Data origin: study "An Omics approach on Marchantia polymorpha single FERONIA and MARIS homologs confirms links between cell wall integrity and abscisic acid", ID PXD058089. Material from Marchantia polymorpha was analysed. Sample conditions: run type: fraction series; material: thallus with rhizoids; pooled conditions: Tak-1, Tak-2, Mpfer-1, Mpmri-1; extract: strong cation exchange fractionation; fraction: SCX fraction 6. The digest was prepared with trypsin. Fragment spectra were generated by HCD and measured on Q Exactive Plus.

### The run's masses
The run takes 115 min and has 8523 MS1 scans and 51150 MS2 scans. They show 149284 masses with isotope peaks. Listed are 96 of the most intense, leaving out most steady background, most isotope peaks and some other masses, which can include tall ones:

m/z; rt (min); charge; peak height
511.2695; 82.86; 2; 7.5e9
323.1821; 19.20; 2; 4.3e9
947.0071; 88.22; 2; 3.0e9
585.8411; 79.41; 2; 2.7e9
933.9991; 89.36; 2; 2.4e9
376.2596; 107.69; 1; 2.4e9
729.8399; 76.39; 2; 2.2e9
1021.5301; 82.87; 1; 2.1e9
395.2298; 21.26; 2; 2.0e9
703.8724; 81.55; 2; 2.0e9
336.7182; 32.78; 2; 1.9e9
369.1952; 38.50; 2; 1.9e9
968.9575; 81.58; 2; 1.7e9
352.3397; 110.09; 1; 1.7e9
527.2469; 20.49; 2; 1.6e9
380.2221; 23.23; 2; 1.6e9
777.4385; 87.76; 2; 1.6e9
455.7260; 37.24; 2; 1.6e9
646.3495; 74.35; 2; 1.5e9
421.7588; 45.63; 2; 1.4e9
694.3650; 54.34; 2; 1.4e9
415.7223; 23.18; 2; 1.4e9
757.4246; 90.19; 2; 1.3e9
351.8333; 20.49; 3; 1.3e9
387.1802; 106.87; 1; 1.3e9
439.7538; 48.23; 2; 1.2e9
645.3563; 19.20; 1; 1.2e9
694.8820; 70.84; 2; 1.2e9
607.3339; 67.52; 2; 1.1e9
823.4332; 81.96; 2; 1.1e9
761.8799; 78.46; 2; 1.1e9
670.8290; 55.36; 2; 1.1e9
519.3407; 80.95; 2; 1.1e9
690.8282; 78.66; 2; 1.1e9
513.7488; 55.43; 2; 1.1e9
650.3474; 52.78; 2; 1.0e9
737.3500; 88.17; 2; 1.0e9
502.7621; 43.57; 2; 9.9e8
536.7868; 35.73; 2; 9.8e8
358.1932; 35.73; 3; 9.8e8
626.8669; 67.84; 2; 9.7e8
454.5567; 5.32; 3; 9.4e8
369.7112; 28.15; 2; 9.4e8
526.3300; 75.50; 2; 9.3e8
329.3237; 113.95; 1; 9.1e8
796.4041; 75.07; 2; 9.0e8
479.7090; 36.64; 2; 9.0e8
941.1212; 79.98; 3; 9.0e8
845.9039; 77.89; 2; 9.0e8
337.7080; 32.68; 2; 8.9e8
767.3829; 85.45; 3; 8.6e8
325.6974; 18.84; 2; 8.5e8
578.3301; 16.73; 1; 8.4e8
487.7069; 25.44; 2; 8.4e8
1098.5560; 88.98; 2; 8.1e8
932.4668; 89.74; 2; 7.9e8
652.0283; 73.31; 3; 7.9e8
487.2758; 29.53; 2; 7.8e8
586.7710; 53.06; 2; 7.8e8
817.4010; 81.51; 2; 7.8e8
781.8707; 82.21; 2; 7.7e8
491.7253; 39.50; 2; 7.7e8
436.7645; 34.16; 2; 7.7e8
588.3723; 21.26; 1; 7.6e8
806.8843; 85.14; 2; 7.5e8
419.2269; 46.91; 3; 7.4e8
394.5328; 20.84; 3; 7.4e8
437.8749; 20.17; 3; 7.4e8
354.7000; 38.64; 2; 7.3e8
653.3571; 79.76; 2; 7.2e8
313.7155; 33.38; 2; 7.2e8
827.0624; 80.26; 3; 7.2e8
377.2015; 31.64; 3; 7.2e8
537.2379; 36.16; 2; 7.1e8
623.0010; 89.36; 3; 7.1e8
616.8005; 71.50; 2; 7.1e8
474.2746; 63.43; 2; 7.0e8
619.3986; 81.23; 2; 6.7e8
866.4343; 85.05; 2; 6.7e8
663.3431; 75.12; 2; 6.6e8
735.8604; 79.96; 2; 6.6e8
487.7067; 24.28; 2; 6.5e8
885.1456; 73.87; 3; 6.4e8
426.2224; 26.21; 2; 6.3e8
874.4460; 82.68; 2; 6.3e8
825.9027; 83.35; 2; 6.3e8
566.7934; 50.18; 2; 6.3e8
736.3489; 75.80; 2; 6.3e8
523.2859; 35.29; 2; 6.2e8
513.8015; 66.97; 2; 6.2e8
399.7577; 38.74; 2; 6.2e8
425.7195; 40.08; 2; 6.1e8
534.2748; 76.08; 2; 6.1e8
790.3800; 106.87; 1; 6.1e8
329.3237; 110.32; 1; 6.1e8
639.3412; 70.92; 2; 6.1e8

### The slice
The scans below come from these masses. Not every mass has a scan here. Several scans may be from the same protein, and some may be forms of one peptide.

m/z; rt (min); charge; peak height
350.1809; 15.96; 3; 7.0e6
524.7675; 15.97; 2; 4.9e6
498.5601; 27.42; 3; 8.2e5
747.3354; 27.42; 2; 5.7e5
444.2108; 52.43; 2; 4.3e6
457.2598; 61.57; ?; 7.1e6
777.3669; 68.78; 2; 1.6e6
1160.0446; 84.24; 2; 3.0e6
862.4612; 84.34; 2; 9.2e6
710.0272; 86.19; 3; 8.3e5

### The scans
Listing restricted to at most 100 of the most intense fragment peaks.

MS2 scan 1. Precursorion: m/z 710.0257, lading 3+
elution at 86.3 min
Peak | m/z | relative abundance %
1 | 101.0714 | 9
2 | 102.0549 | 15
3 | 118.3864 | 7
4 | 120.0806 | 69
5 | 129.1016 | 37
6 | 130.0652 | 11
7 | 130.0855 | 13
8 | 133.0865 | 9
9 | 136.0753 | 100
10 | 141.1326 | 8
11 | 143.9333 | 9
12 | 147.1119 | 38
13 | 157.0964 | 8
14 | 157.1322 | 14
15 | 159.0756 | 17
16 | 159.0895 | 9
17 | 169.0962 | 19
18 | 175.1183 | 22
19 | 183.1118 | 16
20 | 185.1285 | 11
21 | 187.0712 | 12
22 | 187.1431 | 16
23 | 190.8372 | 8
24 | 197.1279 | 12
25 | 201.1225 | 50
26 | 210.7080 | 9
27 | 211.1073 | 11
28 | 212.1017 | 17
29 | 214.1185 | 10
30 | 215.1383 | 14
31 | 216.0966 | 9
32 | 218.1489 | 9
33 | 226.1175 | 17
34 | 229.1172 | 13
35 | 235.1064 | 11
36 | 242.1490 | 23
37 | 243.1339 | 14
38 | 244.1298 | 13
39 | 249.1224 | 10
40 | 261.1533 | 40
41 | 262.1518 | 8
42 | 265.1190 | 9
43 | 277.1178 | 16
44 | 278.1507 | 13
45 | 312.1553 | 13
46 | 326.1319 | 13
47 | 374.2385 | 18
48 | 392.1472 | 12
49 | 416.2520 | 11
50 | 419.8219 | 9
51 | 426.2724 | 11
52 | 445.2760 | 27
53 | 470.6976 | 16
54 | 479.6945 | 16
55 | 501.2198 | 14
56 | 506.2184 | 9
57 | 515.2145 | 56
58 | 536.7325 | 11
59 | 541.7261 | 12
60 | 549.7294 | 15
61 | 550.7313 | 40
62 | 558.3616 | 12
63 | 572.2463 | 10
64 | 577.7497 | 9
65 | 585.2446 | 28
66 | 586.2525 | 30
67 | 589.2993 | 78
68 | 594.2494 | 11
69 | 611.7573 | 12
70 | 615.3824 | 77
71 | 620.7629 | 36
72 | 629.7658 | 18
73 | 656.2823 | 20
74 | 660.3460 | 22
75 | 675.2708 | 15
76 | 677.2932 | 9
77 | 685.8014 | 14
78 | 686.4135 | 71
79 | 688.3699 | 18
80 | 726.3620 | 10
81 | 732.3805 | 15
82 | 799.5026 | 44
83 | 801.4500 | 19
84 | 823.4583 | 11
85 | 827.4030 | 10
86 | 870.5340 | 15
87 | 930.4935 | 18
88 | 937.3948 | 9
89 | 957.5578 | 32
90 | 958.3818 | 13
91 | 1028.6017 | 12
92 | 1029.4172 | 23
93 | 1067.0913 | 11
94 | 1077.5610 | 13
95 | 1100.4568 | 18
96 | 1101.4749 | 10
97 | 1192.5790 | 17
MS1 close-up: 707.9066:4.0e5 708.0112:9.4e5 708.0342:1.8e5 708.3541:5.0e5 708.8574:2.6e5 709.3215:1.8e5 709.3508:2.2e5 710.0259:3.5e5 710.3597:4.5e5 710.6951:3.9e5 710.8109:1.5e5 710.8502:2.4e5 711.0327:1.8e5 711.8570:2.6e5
Assignment: YGDTHTPADAAASALAGLALNK
Reliability: 0.99
Interpreted peaks:
136.0753  Imm-Y
615.3824  y6
686.4135  y7
515.2145  b10²⁺
799.5026  y8
261.1533  y2
550.7313  b11²⁺
147.1119  y1
129.1016  y1-H2O
620.7629  b13-H2O²⁺
957.5578  y10
586.2525  b12²⁺
445.2760  y4
1029.4172  b10
242.1490  int. LAG
656.2823  b14-H2O²⁺
169.0962  int. PA
1100.4568  b11
629.7658  b13²⁺
374.2385  y3
159.0756  int. AS
479.6945  b9²⁺
870.5340  y9
675.2708  b6
157.1322  int. AL-CO
244.1298  y2-NH3
958.3818  b9
130.0855  y1-NH3
541.7261  b11-H2O²⁺
1028.6017  y11
558.3616  y5
187.0712  int. AD
185.1285  int. AL
214.1185  int. AAA
Likely also present: EVDFELVPVDMK, charge 2, m/z 710.85; its peaks: b2 229.1172, y2 278.1507, y5 589.2993, y6 688.3699, y7 801.4500, y8 930.4935, y9 1077.5610, y10 1192.5790

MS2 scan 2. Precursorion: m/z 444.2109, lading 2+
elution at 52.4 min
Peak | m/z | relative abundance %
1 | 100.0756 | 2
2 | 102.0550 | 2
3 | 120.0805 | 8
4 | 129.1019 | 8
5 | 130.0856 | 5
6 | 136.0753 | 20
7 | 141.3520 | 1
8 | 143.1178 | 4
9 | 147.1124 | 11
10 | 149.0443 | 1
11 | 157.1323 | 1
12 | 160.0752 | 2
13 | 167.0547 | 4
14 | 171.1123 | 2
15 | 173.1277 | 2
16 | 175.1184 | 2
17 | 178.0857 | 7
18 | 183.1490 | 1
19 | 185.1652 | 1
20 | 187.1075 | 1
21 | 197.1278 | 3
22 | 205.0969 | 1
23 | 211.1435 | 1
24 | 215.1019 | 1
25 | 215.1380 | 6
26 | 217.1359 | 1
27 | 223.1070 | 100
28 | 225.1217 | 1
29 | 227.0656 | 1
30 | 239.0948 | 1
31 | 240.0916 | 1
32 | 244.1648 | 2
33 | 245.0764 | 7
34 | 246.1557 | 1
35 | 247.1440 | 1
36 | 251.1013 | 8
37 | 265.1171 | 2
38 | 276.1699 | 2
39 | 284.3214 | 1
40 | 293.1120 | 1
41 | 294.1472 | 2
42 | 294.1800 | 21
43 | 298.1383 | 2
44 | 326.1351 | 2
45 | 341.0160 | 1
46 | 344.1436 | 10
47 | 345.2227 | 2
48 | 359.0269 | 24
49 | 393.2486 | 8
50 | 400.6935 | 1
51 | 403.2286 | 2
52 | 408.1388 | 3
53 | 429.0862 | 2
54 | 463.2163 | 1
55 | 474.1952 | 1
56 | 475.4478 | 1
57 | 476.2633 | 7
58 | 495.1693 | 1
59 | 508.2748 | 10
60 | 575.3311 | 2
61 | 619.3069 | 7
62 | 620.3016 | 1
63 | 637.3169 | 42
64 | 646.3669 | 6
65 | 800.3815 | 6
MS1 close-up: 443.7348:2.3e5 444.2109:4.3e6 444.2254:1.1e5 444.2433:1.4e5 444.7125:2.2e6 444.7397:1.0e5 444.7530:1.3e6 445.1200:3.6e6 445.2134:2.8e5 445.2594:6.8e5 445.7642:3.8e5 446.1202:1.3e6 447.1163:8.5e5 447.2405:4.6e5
Assignment: SYEDVFK
Reliability: 0.99
Interpreted peaks:
223.1070  a2
637.3169  y5
294.1800  y2
136.0753  Imm-Y
147.1124  y1
508.2748  y4
344.1436  int. EDV
251.1013  b2
120.0805  Imm-F
393.2486  y3
129.1019  y1-H2O
619.3069  y5-H2O
245.0764  int. ED
800.3815  y6
130.0856  y1-NH3
408.1388  int. YED
276.1699  y2-H2O
326.1351  int. EDV-H2O
265.1171  int. YE-CO
102.0550  Imm-E
215.1019  int. DV
400.6935  y6²⁺
187.1075  int. DV-CO
293.1120  int. YE
227.0656  int. ED-H2O
495.1693  b4
247.1440  int. VF

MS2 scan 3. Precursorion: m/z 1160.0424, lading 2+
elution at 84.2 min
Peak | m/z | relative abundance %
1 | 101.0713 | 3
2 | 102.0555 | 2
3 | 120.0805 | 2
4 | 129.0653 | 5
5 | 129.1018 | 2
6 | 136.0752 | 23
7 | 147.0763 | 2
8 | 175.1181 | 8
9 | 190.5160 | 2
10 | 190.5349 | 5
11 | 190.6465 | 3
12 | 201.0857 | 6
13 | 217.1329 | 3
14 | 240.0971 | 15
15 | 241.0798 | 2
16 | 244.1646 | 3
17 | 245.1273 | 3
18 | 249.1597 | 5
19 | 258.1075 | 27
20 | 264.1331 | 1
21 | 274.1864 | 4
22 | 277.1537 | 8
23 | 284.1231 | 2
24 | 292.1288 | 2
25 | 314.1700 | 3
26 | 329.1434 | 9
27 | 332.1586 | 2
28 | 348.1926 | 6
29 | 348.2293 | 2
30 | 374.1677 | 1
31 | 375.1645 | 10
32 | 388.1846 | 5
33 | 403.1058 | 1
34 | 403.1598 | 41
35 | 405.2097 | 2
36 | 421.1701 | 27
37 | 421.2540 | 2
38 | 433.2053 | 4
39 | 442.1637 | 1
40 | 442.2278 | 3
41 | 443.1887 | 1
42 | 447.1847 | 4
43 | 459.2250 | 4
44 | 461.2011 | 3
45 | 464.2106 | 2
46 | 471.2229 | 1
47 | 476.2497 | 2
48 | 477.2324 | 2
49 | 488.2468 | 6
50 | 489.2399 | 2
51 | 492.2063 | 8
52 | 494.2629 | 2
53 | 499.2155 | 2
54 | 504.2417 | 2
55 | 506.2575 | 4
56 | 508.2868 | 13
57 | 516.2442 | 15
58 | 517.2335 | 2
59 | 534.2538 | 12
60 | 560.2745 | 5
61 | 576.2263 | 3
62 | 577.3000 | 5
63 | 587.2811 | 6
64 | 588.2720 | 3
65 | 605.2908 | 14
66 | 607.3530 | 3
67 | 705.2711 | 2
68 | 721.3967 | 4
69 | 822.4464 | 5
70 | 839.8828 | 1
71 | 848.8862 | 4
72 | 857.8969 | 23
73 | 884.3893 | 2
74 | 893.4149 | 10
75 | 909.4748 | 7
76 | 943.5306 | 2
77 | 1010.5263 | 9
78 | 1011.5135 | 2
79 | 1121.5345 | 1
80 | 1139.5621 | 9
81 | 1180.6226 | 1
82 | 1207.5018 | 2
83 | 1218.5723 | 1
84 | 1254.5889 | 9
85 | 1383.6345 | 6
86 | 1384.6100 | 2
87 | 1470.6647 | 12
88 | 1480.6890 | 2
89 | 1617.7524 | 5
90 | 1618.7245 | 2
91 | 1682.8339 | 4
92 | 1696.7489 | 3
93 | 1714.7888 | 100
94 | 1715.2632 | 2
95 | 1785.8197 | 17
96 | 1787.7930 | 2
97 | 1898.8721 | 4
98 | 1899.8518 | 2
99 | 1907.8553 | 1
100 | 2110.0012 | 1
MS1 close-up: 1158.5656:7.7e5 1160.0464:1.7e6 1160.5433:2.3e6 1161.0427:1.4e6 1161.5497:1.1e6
Assignment: EQYLAPFSEDETSTNVSFVR
Reliability: 0.99
Interpreted peaks:
1714.7888  y15
403.1598  b3-H2O
258.1075  b2
421.1701  b3
857.8969  y15²⁺
136.0752  Imm-Y
1785.8197  y16
240.0971  b2-H2O
516.2442  b4-H2O
605.2908  b5
508.2868  y4
1470.6647  y13
534.2538  b4
893.4149  y16²⁺
1254.5889  y11
1010.5263  y9
1139.5621  y10
277.1537  int. YL
175.1181  y1
909.4748  y8
1383.6345  y12
348.1926  int. YLA
587.2811  b5-H2O
249.1597  int. YL-CO
577.3000  a5
822.4464  y7
721.3967  y6
274.1864  y2
848.8862  y15-H2O²⁺
506.2575  a4
576.2263  int. PFSED
217.1329  int. PF-CO
607.3530  y5
245.1273  int. PF
101.0713  Imm-Q
461.2011  int. PFSE
476.2497  int. QYLA
332.1586  int. PFS
705.2711  int. PFSEDE
102.0555  a1
405.2097  int. QYL
421.2540  y3
120.0805  Imm-F
241.0798  b2-NH3
292.1288  int. QY
264.1331  int. QY-CO

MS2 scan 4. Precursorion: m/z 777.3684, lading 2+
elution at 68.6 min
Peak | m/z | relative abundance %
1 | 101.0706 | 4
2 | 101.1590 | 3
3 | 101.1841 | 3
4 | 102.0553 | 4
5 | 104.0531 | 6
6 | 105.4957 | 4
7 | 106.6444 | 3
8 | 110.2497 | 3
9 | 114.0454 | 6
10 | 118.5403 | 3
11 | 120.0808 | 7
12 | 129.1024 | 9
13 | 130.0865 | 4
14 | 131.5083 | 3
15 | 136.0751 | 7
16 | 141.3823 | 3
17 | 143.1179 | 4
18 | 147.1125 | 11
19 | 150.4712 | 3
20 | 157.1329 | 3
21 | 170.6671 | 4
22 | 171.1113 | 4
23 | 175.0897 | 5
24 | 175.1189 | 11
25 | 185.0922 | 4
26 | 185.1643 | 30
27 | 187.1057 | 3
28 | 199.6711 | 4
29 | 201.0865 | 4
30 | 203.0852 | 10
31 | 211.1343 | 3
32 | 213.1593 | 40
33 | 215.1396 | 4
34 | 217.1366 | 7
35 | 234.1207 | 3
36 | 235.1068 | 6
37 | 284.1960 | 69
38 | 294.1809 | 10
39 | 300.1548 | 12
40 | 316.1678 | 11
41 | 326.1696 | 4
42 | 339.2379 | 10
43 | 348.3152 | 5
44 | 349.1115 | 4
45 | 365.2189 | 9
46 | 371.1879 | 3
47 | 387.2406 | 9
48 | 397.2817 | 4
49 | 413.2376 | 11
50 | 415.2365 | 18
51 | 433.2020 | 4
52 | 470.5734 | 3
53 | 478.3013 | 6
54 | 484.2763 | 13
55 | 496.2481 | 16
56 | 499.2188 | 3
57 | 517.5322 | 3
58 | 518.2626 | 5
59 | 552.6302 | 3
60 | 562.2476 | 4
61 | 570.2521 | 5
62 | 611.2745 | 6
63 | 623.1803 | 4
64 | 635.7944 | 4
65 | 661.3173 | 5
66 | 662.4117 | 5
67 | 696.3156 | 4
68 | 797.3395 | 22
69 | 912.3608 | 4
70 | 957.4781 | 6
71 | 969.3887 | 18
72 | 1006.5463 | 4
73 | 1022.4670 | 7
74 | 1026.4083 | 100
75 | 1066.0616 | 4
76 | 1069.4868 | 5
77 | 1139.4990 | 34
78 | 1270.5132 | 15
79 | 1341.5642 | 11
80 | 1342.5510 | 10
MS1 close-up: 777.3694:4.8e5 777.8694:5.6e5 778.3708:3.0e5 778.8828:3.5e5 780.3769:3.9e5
Assignment: VLAMIGGDGEDSYAR
Reliability: 0.99
Interpreted peaks:
1026.4083  y10
284.1960  b3
213.1593  b2
1139.4990  y11
185.1643  a2
797.3395  y7
415.2365  b4
969.3887  y9
496.2481  y4
1270.5132  y12
1341.5642  y13
316.1678  int. LAM
175.1189  y1
203.0852  int. AM
387.2406  a4
136.0751  Imm-Y
104.0531  Imm-M
235.1068  int. YA
611.2745  y5
570.2521  y11²⁺
175.0897  int. AM-CO
171.1113  int. IG
143.1179  int. IG-CO
102.0553  Imm-E
912.3608  y8

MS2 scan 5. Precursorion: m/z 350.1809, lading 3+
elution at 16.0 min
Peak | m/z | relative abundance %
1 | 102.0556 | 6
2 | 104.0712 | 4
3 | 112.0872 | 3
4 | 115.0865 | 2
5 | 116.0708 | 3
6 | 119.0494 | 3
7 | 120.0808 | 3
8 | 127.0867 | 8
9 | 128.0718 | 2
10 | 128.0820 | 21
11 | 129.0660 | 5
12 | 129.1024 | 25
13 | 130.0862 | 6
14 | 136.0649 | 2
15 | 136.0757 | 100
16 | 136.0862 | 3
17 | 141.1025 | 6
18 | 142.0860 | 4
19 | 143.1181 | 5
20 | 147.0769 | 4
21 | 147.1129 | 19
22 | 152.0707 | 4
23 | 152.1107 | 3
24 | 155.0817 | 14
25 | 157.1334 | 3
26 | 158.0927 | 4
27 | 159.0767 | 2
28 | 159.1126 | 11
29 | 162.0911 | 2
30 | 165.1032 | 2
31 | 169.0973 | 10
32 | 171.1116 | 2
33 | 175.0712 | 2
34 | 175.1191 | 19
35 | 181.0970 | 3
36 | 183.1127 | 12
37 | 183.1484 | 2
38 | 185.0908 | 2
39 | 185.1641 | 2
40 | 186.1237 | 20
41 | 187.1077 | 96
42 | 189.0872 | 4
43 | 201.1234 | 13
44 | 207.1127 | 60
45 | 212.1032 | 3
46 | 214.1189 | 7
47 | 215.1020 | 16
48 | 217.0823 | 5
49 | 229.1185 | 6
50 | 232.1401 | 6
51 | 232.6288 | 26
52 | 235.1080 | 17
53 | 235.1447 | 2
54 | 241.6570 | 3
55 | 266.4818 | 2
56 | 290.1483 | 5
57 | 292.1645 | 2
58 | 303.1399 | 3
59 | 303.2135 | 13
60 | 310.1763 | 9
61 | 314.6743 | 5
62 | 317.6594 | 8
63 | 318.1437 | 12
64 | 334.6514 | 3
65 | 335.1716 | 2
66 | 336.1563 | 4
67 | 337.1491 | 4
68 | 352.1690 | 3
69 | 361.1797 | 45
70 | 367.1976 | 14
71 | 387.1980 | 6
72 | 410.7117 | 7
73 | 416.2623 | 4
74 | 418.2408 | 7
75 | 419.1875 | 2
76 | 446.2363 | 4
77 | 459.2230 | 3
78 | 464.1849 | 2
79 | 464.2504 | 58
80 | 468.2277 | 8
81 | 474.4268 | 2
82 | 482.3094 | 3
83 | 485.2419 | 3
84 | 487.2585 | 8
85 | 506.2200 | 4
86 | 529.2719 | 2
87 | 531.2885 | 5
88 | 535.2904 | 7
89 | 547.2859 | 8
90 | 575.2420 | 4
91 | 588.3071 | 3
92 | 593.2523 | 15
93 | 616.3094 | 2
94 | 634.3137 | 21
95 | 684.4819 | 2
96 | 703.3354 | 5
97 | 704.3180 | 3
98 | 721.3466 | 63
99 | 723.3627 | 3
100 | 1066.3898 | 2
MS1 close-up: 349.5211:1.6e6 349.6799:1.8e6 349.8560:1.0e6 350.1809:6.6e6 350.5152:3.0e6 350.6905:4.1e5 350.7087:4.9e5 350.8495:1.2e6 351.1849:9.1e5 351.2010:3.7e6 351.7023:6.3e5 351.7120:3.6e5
Assignment: LDVSSEDRK
Reliability: 0.99
Interpreted peaks:
721.3466  y6
361.1797  y6²⁺
129.1024  y1-H2O
634.3137  y5
147.1129  y1
303.2135  y2
201.1234  a2
310.1763  b3-H2O
547.2859  y4
468.2277  y8²⁺
317.6594  y5²⁺
410.7117  y7²⁺
418.2408  y3
229.1185  b2
102.0556  Imm-E
130.0862  y1-NH3
703.3354  y6-H2O
112.0872  Imm-R-NH3
704.3180  y6-NH3
152.1107  y2²⁺
352.1690  y6-H2O²⁺
459.2230  y8-H2O²⁺
529.2719  y4-H2O
616.3094  y5-H2O

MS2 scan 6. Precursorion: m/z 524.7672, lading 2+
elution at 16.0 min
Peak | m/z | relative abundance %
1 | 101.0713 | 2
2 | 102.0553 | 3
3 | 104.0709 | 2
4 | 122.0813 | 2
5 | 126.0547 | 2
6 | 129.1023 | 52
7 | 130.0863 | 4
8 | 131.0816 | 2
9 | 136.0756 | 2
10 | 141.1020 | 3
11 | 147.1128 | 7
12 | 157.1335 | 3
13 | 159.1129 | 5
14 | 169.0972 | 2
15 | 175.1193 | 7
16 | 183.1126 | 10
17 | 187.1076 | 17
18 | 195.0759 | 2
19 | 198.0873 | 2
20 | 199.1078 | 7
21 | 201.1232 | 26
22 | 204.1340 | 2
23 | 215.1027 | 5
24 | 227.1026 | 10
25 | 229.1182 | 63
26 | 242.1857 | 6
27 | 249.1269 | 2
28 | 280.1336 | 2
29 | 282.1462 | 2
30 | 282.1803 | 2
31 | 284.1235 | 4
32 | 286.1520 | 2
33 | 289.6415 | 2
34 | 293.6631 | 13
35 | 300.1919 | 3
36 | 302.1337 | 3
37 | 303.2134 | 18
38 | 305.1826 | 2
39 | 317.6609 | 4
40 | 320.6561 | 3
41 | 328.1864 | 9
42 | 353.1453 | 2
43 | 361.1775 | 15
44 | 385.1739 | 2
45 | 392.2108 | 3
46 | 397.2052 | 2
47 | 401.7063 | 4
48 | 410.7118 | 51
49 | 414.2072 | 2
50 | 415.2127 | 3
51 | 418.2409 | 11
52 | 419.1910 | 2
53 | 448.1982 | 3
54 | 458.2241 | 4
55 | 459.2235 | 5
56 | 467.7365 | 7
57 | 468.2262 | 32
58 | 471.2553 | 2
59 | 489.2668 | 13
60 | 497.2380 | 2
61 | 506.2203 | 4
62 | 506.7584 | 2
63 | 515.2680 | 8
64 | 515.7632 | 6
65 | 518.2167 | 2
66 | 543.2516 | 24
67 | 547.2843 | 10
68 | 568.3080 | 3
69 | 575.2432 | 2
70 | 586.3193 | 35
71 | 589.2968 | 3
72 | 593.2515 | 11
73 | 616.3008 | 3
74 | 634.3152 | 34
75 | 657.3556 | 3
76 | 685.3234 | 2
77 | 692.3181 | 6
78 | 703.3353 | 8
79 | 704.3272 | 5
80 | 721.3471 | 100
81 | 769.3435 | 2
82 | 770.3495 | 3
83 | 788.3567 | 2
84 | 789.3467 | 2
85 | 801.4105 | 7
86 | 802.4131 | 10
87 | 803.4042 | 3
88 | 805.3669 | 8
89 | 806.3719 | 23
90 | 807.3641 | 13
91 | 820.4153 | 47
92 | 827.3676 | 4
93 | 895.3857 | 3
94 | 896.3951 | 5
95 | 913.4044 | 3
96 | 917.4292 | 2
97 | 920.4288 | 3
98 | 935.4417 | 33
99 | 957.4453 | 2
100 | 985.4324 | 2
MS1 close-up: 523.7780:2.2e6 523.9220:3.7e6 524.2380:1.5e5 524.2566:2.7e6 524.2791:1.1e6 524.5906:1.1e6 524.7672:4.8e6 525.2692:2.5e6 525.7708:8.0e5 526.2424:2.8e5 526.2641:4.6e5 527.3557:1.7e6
The same neutral mass as scan 5, at another charge and at about the same time. The peaks in common include that scan's y3, y4, y5, y5²⁺, y6, y6²⁺, y7²⁺ and y8²⁺.
Assignment: LDVSSEDRK
Reliability: 0.99
Interpreted peaks:
721.3471  y6
229.1182  b2
129.1023  y1-H2O
410.7118  y7²⁺
820.4153  y7
634.3152  y5
935.4417  y8
468.2262  y8²⁺
201.1232  a2
303.2134  y2
187.1076  int. VS
361.1775  y6²⁺
418.2409  y3
547.2843  y4
328.1864  b3
703.3353  y6-H2O
147.1128  y1
515.7632  parent-H2O²⁺
159.1129  int. VS-CO
459.2235  y8-H2O²⁺
215.1027  int. DV
704.3272  y6-NH3
401.7063  y7-H2O²⁺
284.1235  int. DVS-H2O
317.6609  y5²⁺
130.0863  y1-NH3
302.1337  int. DVS
102.0553  Imm-E
616.3008  y5-H2O
300.1919  a3
397.2052  b4-H2O
917.4292  y8-H2O
169.0972  int. VS-H2O
Likely also present: EREQPEGSAPPSTGK, charge 3, m/z 523.92; its peaks: y2 204.1340, b2 286.1520, y3 305.1826, y4 392.2108, y5 489.2668, b4 543.2516, y6 586.3193, y7 657.3556, b6 769.3435, y9 801.4105, b8 913.4044

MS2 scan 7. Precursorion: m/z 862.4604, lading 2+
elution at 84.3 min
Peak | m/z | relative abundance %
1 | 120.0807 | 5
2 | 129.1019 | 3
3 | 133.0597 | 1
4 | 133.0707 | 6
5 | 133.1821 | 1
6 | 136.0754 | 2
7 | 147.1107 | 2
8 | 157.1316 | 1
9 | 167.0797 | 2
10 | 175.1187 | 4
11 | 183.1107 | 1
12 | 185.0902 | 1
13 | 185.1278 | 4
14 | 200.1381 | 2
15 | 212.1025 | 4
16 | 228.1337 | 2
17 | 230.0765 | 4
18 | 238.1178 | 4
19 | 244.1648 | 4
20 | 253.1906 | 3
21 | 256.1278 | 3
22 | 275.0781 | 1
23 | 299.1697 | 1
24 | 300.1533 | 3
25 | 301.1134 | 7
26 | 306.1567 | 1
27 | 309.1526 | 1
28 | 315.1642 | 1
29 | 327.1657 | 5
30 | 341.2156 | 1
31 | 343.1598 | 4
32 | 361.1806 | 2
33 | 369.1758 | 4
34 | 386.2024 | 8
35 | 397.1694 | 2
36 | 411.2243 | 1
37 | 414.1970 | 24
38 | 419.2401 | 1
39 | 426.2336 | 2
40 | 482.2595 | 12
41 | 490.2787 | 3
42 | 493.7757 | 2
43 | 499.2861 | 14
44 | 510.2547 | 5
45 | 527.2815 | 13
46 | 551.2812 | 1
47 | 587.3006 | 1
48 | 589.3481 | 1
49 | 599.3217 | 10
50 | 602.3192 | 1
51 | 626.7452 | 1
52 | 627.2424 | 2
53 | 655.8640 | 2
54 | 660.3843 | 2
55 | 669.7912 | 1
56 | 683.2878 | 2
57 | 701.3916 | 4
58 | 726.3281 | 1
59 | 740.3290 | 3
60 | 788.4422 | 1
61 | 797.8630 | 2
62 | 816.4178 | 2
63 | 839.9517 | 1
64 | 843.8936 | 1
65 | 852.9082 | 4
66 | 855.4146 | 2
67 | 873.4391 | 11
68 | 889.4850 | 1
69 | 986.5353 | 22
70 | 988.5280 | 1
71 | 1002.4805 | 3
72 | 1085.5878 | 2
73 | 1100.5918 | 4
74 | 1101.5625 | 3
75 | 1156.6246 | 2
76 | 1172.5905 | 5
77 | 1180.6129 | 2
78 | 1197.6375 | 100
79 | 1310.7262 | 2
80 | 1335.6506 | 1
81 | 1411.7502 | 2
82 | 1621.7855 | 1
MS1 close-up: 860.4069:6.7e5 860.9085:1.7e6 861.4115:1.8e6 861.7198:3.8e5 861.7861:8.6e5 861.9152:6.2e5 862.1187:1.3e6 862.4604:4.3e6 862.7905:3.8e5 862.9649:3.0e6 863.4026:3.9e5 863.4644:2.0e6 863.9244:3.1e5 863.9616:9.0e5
Assignment: IADNIPNPTQAVALMR
Reliability: 0.99
Interpreted peaks:
1197.6375  y11
414.1970  b4
986.5353  y9
499.2861  a5
527.2815  b5
599.3217  y11²⁺
386.2024  a4
301.1134  int. ADN
510.2547  b5-NH3
327.1657  int. PTQ
343.1598  int. DNI
230.0765  int. DN
1100.5918  y10
175.1187  y1
212.1025  int. PN
185.1278  b2
490.2787  y4
300.1533  b3
200.1381  int. NI-CO
493.7757  y9²⁺
228.1337  int. NI
397.1694  b4-NH3
660.3843  y6
1180.6129  y11-NH3
655.8640  y12²⁺
1310.7262  y12
419.2401  y3
157.1316  a2
788.4422  y7
309.1526  int. PNP
889.4850  y8
589.3481  y5
306.1567  y2
299.1697  int. QAV

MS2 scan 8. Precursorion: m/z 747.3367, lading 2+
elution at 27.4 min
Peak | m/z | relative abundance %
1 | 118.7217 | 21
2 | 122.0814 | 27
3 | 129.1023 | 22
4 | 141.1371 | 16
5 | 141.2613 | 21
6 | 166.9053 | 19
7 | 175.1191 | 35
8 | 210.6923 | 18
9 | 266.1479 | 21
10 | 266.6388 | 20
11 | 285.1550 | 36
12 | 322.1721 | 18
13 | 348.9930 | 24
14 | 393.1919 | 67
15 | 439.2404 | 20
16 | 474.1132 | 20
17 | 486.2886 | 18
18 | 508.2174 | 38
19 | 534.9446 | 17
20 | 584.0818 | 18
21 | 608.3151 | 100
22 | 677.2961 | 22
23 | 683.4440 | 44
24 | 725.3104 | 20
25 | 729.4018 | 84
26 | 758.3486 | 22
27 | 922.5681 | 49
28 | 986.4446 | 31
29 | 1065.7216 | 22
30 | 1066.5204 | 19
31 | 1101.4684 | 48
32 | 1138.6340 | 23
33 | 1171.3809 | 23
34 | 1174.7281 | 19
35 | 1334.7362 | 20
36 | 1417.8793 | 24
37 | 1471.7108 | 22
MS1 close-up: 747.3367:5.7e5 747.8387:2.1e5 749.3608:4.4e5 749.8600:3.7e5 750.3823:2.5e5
Assignment: TRDQQELDDSMR
Reliability: 0.90
Interpreted peaks:
393.1919  y3
1101.4684  b9
508.2174  y4
175.1191  y1
986.4446  b8
758.3486  b6

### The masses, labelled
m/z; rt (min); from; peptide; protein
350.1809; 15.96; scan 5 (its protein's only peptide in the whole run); LDVSSEDRK; Uncharacterized protein (A0A176VZ55) (rests on one peptide)
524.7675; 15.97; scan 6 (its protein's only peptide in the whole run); LDVSSEDRK; Uncharacterized protein (A0A176VZ55) (rests on one peptide)
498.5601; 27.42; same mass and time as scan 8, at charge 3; TRDQQELDDSMR; Uncharacterized protein (A0A176WNP7)
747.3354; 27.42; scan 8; TRDQQELDDSMR; Uncharacterized protein (A0A176WNP7)
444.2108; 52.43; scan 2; SYEDVFK; Uncharacterized protein (A0A176WNP7)
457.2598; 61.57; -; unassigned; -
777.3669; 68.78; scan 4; VLAMIGGDGEDSYAR; a variant or close relative of Uncharacterized protein (A0A176WNP7)
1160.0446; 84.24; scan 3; EQYLAPFSEDETSTNVSFVR; Uncharacterized protein (A0A176WNP7)
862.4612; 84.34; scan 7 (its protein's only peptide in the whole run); IADNIPNPTQAVALMR; glucan endo-1,3-beta-D-glucosidase (A0A176WJ23) (rests on one peptide)
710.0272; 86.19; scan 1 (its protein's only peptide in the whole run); YGDTHTPADAAASALAGLALNK; C2 domain-containing protein (A0A176W7C3) (rests on one peptide)

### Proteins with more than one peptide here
- Scans 2, 3, 4 and 8: 4 peptides of Uncharacterized protein (AXG93_1104s1080, A0A176WNP7) or of its close relatives.